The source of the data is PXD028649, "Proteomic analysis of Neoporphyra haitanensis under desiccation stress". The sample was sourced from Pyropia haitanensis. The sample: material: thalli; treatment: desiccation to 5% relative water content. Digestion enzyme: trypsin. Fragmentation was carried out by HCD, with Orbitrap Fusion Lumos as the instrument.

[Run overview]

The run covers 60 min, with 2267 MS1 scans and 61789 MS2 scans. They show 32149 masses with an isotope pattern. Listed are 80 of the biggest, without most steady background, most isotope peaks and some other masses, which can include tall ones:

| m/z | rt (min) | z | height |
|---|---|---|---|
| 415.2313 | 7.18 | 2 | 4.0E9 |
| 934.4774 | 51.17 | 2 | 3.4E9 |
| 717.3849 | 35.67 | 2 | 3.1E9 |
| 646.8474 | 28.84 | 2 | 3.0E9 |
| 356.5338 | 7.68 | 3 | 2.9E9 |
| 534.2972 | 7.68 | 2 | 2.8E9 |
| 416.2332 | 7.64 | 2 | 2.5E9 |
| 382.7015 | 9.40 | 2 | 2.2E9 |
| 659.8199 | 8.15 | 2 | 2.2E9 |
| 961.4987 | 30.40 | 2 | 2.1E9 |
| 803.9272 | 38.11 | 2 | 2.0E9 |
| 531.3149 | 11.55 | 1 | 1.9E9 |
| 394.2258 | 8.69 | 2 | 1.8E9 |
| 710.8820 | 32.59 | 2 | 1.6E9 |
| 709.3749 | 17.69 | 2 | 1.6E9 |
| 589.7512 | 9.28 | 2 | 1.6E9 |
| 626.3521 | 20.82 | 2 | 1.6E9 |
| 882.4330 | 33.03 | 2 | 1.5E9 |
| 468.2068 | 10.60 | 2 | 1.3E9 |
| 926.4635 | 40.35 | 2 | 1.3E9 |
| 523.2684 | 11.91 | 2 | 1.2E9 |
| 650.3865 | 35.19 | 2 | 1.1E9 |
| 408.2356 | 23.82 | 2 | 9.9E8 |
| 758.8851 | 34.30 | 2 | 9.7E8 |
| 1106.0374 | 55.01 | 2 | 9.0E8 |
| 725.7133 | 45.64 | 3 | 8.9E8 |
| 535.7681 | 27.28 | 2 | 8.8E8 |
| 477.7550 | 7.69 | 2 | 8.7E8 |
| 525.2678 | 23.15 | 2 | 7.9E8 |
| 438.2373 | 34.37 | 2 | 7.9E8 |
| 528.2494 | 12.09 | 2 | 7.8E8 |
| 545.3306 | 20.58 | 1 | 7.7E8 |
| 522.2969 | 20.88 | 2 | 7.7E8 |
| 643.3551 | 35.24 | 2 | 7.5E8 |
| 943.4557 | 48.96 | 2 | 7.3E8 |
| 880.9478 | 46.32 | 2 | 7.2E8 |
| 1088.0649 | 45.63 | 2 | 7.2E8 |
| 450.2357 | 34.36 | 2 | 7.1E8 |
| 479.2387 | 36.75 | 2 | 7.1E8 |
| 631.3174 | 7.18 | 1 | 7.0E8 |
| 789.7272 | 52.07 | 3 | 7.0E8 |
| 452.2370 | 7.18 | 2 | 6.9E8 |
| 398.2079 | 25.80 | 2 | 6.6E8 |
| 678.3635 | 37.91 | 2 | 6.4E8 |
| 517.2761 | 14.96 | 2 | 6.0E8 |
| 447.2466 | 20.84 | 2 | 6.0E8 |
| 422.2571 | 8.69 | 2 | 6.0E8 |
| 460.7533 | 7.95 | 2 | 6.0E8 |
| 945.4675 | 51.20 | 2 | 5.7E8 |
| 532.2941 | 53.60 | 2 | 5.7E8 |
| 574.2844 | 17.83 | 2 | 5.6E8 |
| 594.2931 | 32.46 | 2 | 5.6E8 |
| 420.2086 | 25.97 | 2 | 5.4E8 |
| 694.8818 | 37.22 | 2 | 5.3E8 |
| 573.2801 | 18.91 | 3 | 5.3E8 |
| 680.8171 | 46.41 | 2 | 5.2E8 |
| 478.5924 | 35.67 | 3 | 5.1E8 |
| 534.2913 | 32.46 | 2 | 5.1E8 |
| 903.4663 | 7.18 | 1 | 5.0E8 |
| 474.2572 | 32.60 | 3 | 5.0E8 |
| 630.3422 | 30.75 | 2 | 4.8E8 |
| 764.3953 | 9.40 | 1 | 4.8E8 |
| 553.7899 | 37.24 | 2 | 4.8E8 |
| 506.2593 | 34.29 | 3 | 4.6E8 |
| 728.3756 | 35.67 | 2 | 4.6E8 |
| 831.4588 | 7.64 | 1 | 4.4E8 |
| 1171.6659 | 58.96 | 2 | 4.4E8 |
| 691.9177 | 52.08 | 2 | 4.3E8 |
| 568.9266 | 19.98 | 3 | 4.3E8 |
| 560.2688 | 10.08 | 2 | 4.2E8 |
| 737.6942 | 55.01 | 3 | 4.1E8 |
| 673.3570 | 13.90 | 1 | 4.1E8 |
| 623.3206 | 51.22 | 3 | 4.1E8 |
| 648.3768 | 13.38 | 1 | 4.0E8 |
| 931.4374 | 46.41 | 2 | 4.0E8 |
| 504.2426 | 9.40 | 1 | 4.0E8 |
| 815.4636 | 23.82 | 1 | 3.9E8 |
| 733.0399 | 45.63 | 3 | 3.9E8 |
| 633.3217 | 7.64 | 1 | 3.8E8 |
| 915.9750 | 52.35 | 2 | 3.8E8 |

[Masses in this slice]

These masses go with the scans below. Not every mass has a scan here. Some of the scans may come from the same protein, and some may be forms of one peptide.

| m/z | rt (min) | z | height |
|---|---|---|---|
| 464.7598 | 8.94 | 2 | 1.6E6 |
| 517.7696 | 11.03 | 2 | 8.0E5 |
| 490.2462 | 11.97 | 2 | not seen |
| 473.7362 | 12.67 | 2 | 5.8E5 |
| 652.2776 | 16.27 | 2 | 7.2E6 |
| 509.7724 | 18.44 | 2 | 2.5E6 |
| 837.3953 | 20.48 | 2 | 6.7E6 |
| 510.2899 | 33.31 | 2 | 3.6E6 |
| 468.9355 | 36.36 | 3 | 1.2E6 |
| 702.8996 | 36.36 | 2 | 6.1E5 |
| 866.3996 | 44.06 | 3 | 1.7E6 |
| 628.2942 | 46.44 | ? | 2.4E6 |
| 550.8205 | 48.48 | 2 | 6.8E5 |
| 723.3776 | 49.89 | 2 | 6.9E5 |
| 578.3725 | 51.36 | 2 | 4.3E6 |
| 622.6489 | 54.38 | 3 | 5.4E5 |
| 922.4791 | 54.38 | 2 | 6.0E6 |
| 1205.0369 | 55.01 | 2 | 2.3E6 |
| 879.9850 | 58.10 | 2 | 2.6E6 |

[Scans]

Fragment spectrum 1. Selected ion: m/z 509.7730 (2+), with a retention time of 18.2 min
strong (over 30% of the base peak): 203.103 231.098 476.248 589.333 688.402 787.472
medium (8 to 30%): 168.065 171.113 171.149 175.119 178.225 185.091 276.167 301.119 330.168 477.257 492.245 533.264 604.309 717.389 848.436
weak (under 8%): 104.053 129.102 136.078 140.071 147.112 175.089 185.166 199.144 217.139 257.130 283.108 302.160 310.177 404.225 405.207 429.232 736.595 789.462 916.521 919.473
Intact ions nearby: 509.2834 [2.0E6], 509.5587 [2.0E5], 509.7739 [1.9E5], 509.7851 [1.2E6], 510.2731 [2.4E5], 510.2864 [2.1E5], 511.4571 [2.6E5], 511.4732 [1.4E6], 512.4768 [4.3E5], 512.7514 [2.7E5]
What each peak is: 175.119: y1, 404.225: y4, 533.264: y5, 604.309: y6, 717.389: y7, 848.436: y8, 919.473: y9, 171.113: b2, 104.053: M immonium
Matches:
* VAMLAESAAR, probability 0.90
Source protein: Uncharacterized protein (I4F81_004533, A0ACC3BWP6, Pyropia yezoensis)
Likely co-fragmented peptide: TEVVLAETR/2 at m/z 509.28, with 231.098: b2, 276.167: y2, 330.168: b3, 405.207: y3, 429.232: b4, 476.248: y4, 589.333: y5, 688.402: y6, 787.472: y7

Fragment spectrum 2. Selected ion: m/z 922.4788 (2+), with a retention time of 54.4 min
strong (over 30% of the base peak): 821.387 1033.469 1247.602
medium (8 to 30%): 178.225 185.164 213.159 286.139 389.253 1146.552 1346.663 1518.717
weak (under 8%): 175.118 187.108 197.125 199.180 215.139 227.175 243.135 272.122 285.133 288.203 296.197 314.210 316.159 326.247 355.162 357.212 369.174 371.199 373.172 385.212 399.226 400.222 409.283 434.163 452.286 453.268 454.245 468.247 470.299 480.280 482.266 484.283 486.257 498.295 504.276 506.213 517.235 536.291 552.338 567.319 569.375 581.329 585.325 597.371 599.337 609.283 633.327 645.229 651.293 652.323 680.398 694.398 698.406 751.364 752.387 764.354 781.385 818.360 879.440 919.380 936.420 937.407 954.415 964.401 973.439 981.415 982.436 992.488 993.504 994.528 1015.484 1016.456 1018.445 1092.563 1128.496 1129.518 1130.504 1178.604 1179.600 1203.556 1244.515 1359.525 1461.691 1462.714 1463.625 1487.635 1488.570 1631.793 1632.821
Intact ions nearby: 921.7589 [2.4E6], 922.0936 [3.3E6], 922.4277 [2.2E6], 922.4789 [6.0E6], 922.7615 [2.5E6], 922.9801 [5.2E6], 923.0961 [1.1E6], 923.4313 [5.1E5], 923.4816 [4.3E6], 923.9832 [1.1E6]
What each peak is: 175.118: y1, 288.203: y2, 389.253: y3, 504.276: y4, 633.327: y5, 764.354: y6, 821.387: y7, 936.420: y8, 1033.469: y9, 517.235: y9^2+, 1146.552: y10, 1247.602: y11, 1346.663: y12, 1461.691: y13, 1518.717: y14, 1631.793: y15, 213.159: b2, 326.247: b3, 498.295: b5, 597.371: b6, 698.406: b7, 919.380: y8-17, 1129.518: y10-17, 480.280: b5-18, 680.398: b7-18, 185.164: a2, 470.299: a5, 199.180: int(LL-28), 215.139: int(TL), 227.175: int(LL), 286.139: int(LGD), 296.197: int(VTL-18), 314.210: int(VTL), 373.172: int(GDVT), 385.212: int(LGDV), 399.226: int(LLGD)
Matches:
* VLLGDVTLPDGMEDTLR, probability 0.99
Source protein: Uncharacterized protein (I4F81_009074, A0ACC3C903, Pyropia yezoensis)

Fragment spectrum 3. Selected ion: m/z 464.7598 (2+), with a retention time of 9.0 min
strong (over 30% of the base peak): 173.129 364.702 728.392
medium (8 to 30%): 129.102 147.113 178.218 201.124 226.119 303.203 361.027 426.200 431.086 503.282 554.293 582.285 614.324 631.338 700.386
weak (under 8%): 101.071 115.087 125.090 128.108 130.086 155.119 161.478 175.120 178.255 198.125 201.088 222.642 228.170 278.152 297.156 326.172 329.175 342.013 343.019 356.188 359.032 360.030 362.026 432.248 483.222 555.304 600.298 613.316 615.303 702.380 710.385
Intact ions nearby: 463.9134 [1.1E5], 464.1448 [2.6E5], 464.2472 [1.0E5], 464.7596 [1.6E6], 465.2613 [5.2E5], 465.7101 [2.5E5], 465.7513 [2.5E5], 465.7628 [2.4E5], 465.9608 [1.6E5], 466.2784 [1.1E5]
What each peak is: 147.113: y1, 303.203: y3, 432.248: y4, 503.282: y5, 631.338: y6, 728.392: y7, 364.702: y7^2+, 201.124: b2, 129.102: y1-18, 130.086: y1-17, 228.170: y2-18, 614.324: y6-17, 710.385: y7-18, 356.188: y7-17^2+, 173.129: a2, 198.125: int(PQ-28), 201.088: int(AE), 226.119: int(PQ), 297.156: int(PQA), 426.200: int(PQAE), 483.222: int(PQAEG), 582.285: int(PQAEGV), 101.071: Q immonium
Matches:
* TVPQAEGVK, probability 0.98
Source protein: Uncharacterized protein (I4F81_003662, A0ACC3BU27, Pyropia yezoensis)

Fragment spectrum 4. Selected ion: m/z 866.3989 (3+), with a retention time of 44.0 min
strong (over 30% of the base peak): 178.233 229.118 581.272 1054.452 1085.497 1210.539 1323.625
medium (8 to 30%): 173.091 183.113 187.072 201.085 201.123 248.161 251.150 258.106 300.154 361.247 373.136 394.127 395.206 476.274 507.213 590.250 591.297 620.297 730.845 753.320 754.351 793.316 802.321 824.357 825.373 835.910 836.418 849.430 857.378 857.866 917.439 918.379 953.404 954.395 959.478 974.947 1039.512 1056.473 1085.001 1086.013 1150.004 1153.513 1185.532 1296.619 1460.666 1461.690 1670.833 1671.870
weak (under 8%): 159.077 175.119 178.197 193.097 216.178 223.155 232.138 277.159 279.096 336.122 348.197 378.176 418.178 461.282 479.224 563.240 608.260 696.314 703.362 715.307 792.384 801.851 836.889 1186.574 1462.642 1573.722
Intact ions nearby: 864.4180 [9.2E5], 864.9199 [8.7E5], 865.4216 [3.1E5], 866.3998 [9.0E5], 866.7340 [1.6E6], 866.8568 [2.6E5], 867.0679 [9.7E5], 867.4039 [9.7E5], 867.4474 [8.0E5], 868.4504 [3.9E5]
What each peak is: 175.119: y1, 232.138: y2, 395.206: y3, 581.272: y5, 753.320: y7, 824.357: y8, 953.404: y9, 1054.452: y10, 1153.513: y11, 1210.539: y12, 1323.625: y13, 1460.666: y14, 730.845: y14^2+, 1670.833: y16, 835.910: y16^2+, 917.439: y17^2+, 974.947: y18^2+, 1056.473: y19^2+, 1085.001: y20^2+, 229.118: b2, 300.154: b3, 378.176: y3-17, 507.213: y4-17, 201.123: a2, 159.077: int(DA-28), 187.072: int(DA), 223.155: int(IH-28), 251.150: int(IH), 336.122: int(GYD), 373.136: int(DAEG), 836.418: y16^2+ M+1, 1085.497: y20^2+ M+1
Matches:
* LDAEGYDYPIHLGVTEAGDGEYGR, probability 0.99
Source protein: Uncharacterized protein (I4F81_003662, A0ACC3BU27, Pyropia yezoensis)

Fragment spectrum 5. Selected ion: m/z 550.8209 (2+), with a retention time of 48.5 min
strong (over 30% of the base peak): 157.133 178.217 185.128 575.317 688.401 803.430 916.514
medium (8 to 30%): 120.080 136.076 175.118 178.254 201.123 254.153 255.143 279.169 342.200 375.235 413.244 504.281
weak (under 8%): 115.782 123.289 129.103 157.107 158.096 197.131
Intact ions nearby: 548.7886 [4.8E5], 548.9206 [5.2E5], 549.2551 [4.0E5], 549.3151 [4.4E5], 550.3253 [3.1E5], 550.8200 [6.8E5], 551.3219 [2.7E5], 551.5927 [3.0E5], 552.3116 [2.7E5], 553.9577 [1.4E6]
What each peak is: 175.118: y1, 375.235: y3, 504.281: y4, 575.317: y5, 688.401: y6, 803.430: y7, 916.514: y8, 185.128: b2, 413.244: b4, 157.107: y1-18, 157.133: a2, 201.123: int(LS)
Matches:
* ALLDIAELSR, probability 0.99
Source protein: Uncharacterized protein (I4F81_005165, A0ACC3BXG7, Pyropia yezoensis)

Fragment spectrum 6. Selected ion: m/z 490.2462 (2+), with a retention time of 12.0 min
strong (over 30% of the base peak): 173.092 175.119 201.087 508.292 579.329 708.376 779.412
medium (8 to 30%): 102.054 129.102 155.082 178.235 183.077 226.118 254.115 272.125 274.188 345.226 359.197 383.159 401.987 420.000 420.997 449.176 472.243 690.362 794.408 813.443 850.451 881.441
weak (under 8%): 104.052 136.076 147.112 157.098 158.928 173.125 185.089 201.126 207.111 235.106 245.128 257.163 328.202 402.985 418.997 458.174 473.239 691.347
What each peak is: 175.119: y1, 274.188: y2, 345.226: y3, 508.292: y4, 579.329: y5, 708.376: y6, 779.412: y7, 850.451: y8, 201.087: b2, 272.125: b3, 257.163: y2-17, 328.202: y3-17, 690.362: y6-18, 691.347: y6-17, 183.077: b2-18, 254.115: b3-18, 383.159: b4-18, 102.054: a1, 173.092: a2, 136.076: Y immonium
Matches:
* EAAEAYAVR, probability 0.99
Source protein: Uncharacterized protein (I4F81_005795, A0ACC3BYY1, Pyropia yezoensis)

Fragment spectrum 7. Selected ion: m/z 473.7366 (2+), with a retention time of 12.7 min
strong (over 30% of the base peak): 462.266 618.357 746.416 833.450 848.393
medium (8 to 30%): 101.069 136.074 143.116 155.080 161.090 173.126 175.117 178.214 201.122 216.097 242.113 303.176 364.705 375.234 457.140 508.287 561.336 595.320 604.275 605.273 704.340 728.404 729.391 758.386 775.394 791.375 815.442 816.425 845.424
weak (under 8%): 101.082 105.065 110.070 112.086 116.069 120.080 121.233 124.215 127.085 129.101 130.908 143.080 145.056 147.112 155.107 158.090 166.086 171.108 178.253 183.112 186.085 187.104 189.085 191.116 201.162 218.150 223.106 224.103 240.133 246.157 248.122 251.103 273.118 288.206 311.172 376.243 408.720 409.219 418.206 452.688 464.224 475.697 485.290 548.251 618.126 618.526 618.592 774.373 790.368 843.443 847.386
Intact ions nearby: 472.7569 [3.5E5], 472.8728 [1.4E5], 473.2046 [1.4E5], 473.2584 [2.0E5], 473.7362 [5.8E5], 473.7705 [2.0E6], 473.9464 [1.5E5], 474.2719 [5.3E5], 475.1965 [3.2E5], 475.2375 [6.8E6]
What each peak is: 175.117: y1, 246.157: y2, 508.287: y4, 595.320: y5, 758.386: y6, 845.424: y7, 189.085: b2, 158.090: y1-17, 161.090: a2, 112.086: R-17 immonium, 136.074: Y immonium
Matches:
* TSYSYVAR, probability 0.85
* another sequence or form, probability 0.15
Source protein: Uncharacterized protein (I4F81_005165, A0ACC3BXG7, Pyropia yezoensis)

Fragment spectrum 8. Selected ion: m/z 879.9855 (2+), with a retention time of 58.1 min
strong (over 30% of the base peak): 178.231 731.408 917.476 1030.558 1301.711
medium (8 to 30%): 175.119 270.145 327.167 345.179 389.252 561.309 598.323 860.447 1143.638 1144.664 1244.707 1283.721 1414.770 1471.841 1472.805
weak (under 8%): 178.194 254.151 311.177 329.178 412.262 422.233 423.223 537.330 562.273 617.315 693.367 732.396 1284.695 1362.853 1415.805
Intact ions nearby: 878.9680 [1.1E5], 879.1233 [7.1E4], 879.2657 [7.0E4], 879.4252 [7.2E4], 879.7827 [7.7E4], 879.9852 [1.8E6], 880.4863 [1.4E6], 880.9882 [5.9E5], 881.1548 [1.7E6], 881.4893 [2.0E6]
What each peak is: 175.119: y1, 389.252: y3, 561.309: y5, 731.408: y7, 860.447: y8, 917.476: y9, 1030.558: y10, 1143.638: y11, 1244.707: y12, 1301.711: y13, 1414.770: y14, 1471.841: y15, 345.179: b4, 1283.721: y13-18, 1284.695: y13-17, 270.145: b3-18, 327.167: b4-18, 598.323: b7-18
Matches:
* SSIGIGTLLGEGIGDTLR, probability 0.99
Source protein: Uncharacterized protein (I4F81_003662, A0ACC3BU27, Pyropia yezoensis)

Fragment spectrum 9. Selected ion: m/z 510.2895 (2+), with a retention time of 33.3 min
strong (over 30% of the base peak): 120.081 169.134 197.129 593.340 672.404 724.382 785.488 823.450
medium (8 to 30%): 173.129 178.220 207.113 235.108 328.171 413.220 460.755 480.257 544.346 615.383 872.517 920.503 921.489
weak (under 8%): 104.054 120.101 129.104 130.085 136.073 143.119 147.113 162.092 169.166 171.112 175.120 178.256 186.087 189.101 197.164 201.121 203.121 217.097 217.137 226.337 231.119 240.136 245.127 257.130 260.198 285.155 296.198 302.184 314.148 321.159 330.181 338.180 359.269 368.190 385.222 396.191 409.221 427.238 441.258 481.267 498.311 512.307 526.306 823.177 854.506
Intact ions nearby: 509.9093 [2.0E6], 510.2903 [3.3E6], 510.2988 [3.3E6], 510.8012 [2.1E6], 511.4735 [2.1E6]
What each peak is: 175.120: y1, 338.180: y2, 409.221: y3, 480.257: y4, 593.340: y5, 724.382: y6, 823.450: y7, 920.503: y8, 460.755: y8^2+, 197.129: b2, 296.198: b3, 427.238: b4, 321.159: y2-17, 169.134: a2, 203.121: int(VM-28), 207.113: int(AY-28), 231.119: int(VM), 235.108: int(AY), 328.171: int(PVM), 104.054: M immonium, 136.073: Y immonium
Matches:
* VPVMIAAYR, probability 0.99
Source protein: Uncharacterized protein (I4F81_003662, A0ACC3BU27, Pyropia yezoensis)

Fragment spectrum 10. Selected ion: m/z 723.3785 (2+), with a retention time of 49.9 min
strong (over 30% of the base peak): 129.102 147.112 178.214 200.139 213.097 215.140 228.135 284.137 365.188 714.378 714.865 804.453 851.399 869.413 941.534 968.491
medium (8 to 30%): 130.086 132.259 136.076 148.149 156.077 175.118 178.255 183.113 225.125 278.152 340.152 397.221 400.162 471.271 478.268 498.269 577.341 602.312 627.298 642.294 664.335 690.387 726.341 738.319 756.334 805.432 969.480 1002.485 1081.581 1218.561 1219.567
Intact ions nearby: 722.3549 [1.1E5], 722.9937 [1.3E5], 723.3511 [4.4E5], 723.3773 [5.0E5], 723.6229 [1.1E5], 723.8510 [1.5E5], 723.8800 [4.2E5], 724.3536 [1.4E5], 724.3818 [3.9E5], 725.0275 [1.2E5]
What each peak is: 147.112: y1, 278.152: y2, 365.188: y3, 478.268: y4, 577.341: y5, 804.453: y7, 941.534: y8, 471.271: y8^2+, 602.312: y10^2+, 642.294: b5, 756.334: b6, 869.413: b7, 968.491: b8, 1081.581: b9, 129.102: y1-18, 130.086: y1-17, 225.125: b2-18, 340.152: b3-18, 738.319: b6-18, 851.399: b7-18, 215.140: a2, 714.378: p-18^2+, 714.865: p-17^2+, 200.139: int(NL-28), 228.135: int(NL), 400.162: int(DFH)
Matches:
* ELDFHNLVISMK, probability 0.99
Source protein: Uncharacterized protein (I4F81_003662, A0ACC3BU27, Pyropia yezoensis)

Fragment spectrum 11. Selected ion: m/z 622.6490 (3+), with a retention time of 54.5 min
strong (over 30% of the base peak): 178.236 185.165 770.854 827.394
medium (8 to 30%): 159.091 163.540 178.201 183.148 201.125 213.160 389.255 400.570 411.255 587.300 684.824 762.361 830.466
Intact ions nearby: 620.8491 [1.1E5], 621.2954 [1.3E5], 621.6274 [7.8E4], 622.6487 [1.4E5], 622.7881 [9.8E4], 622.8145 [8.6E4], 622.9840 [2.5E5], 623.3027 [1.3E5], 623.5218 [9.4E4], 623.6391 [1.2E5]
What each peak is: none
Matches: no confident match

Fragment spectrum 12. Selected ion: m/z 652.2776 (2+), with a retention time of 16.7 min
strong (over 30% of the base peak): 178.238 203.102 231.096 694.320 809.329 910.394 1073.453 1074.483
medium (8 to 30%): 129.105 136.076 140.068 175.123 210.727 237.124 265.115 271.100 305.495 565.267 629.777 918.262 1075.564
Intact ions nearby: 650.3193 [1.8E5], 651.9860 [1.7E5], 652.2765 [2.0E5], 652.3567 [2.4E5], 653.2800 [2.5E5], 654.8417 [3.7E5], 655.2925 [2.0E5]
What each peak is: 565.267: y4, 694.320: y5, 809.329: y6, 910.394: y7, 1073.453: y8, 231.096: b2, 203.102: a2, 237.124: int(YT-28), 265.115: int(YT), 136.076: Y immonium
Matches:
* TEYTDEEFNR, probability 0.99
Source protein: a variant or close relative of Uncharacterized protein (I4F81_003662, A0ACC3BU27, Pyropia yezoensis)

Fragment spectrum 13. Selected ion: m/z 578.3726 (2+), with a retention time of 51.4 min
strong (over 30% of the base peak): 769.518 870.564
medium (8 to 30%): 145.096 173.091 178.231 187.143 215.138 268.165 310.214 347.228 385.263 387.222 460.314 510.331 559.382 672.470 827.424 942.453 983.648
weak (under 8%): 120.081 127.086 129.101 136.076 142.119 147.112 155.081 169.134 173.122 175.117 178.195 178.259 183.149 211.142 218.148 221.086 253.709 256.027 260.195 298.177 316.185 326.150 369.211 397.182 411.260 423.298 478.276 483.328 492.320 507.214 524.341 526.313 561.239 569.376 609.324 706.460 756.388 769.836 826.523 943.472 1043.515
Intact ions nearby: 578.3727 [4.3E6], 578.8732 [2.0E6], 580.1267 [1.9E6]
What each peak is: 147.112: y1, 260.195: y2, 347.228: y3, 460.314: y4, 559.382: y5, 672.470: y6, 769.518: y7, 385.263: y7^2+, 870.564: y8, 983.648: y9, 492.320: y9^2+, 173.091: b2, 387.222: b4, 129.101: y1-18, 483.328: y9-18^2+, 155.081: b2-18, 268.165: b3-18, 369.211: b4-18, 145.096: a2, 569.376: p-18^2+, 183.149: int(PL-28), 187.143: int(TL-28), 211.142: int(PL), 215.138: int(TL), 298.177: int(TLT-18), 310.214: int(PLV), 316.185: int(TLT), 411.260: int(TPLV), 423.298: int(PLVL), 510.331: int(PLVLS)
Matches:
* ATLTPLVLSLK, probability 0.99
Source protein: Uncharacterized protein (I4F81_003662, A0ACC3BU27, Pyropia yezoensis)

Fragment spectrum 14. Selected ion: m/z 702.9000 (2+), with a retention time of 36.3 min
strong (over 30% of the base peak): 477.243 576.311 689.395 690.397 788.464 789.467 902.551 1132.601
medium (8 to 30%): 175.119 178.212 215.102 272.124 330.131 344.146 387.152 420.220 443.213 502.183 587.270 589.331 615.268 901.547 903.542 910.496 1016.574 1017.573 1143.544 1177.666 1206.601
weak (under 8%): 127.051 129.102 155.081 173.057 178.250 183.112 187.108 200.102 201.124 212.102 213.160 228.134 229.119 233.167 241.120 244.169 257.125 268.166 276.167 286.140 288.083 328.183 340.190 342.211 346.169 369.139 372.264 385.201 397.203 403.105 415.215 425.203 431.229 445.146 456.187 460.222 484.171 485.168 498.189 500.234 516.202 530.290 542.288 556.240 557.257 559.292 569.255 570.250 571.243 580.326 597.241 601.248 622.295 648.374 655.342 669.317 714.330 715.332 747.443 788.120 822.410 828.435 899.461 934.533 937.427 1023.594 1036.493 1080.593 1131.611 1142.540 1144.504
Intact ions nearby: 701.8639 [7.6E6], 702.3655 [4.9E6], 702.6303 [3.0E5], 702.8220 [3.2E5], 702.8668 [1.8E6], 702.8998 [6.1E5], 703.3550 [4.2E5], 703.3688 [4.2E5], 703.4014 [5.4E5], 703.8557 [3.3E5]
What each peak is: 244.169: y2, 372.264: y3, 648.374: y5, 747.443: y6, 910.496: y7, 1023.594: y8, 1080.593: y9, 1177.666: y10, 589.331: y10^2+, 228.134: b2, 129.102: y1-18, 580.326: y10-18^2+
Matches:
* INPGLYVFEKPK, probability 0.90
Source protein: Uncharacterized protein (I4F81_003662, A0ACC3BU27, Pyropia yezoensis)
Likely co-fragmented peptide: GDVDDIVLVGGSTR/2 at m/z 701.86, with 173.057: b2, 175.119: y1, 272.124: b3, 276.167: y2, 387.152: b4, 420.220: y4, 477.243: y5, 502.183: b5, 576.311: y6, 615.268: b6, 689.395: y7, 714.330: b7, 788.464: y8, 901.547: y9, 1016.574: y10, 1131.611: y11

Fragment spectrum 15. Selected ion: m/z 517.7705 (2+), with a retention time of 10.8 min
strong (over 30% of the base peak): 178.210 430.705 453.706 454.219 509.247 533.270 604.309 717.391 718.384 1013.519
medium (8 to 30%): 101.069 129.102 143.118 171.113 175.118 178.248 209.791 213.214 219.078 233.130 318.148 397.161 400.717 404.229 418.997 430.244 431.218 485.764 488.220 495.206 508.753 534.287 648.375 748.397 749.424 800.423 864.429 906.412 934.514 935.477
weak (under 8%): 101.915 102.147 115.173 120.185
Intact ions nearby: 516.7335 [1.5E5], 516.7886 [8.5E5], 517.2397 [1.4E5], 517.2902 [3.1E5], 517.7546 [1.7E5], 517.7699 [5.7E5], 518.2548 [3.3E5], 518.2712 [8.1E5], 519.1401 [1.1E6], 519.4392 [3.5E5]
Against scan 1, the neutral mass is about 15.99 Da heavier. Shared peaks include that scan's b2, y1, y4, y5, y6 and y7. Moved by the same mass: that scan's y8 to 864.429, y9 to 935.477.
What each peak is: 175.118: y1, 404.229: y4, 533.270: y5, 604.309: y6, 717.391: y7, 864.429: y8, 935.477: y9, 171.113: b2, 318.148: b3, 143.118: a2, 509.247: p-17^2+
Matches:
* VAM[Oxidation]LAESAAR, probability 0.99
Source protein: Uncharacterized protein (I4F81_004533, A0ACC3BWP6, Pyropia yezoensis)

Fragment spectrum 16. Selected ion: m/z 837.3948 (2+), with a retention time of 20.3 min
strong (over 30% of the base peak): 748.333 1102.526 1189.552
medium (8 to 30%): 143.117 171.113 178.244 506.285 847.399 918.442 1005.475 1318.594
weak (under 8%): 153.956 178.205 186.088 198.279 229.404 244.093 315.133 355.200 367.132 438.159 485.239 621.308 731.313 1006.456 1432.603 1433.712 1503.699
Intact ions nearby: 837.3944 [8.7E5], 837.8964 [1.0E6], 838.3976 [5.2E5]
What each peak is: 748.333: y6, 847.399: y7, 918.442: y8, 1005.475: y9, 1102.526: y10, 1189.552: y11, 1318.594: y12, 1503.699: y14, 171.113: b2, 485.239: b5, 731.313: y6-17, 143.117: a2, 186.088: int(AN), 244.093: int(NE), 315.133: int(ANE), 355.200: int(PSAV)
Matches:
* AVANESPSAVPSMEER, probability 0.99
Source protein: Uncharacterized protein (I4F81_004533, A0ACC3BWP6, Pyropia yezoensis)

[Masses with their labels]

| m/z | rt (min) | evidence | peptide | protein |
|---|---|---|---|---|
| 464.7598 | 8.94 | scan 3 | TVPQAEGVK | Uncharacterized protein (A0ACC3BU27) |
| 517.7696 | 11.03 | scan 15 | VAM[Oxidation]LAESAAR | Uncharacterized protein (A0ACC3BWP6) |
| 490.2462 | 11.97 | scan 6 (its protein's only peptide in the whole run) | EAAEAYAVR | Uncharacterized protein (A0ACC3BYY1) (rests on one peptide) |
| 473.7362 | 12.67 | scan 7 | TSYSYVAR | Uncharacterized protein (A0ACC3BXG7) |
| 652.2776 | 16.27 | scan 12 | TEYTDEEFNR | a variant or close relative of Uncharacterized protein (A0ACC3BU27) |
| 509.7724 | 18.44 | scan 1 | VAMLAESAAR | Uncharacterized protein (A0ACC3BWP6) |
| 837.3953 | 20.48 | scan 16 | AVANESPSAVPSMEER | Uncharacterized protein (A0ACC3BWP6) |
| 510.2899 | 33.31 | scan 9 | VPVMIAAYR | Uncharacterized protein (A0ACC3BU27) |
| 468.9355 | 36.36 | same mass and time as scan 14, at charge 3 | INPGLYVFEKPK | Uncharacterized protein (A0ACC3BU27) |
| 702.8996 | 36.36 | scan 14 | INPGLYVFEKPK | Uncharacterized protein (A0ACC3BU27) |
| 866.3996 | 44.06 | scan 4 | LDAEGYDYPIHLGVTEAGDGEYGR | Uncharacterized protein (A0ACC3BU27) |
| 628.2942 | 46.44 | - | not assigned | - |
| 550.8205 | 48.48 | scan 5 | ALLDIAELSR | Uncharacterized protein (A0ACC3BXG7) |
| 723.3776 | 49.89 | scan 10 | ELDFHNLVISMK | Uncharacterized protein (A0ACC3BU27) |
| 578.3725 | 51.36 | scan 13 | ATLTPLVLSLK | Uncharacterized protein (A0ACC3BU27) |
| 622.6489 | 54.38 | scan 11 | not assigned | - |
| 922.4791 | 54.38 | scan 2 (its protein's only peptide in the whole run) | VLLGDVTLPDGMEDTLR | Uncharacterized protein (A0ACC3C903) (rests on one peptide) |
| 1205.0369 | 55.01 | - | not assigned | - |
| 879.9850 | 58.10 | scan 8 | SSIGIGTLLGEGIGDTLR | Uncharacterized protein (A0ACC3BU27) |

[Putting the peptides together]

- Scans 1, 15 and 16: 2 peptides of Uncharacterized protein (I4F81_004533, A0ACC3BWP6, Pyropia yezoensis). These scans cover residues 96-111 and 389-398 of its 451 residues.
- Scans 3, 4, 8, 9, 10, 12, 13 and 14: 8 peptides of Uncharacterized protein (I4F81_003662, A0ACC3BU27, Pyropia yezoensis) or of its close relatives.
- Scans 5 and 7: 2 peptides of Uncharacterized protein (I4F81_005165, A0ACC3BXG7, Pyropia yezoensis). These scans cover residues 265-274 and 512-519 of its 817 residues.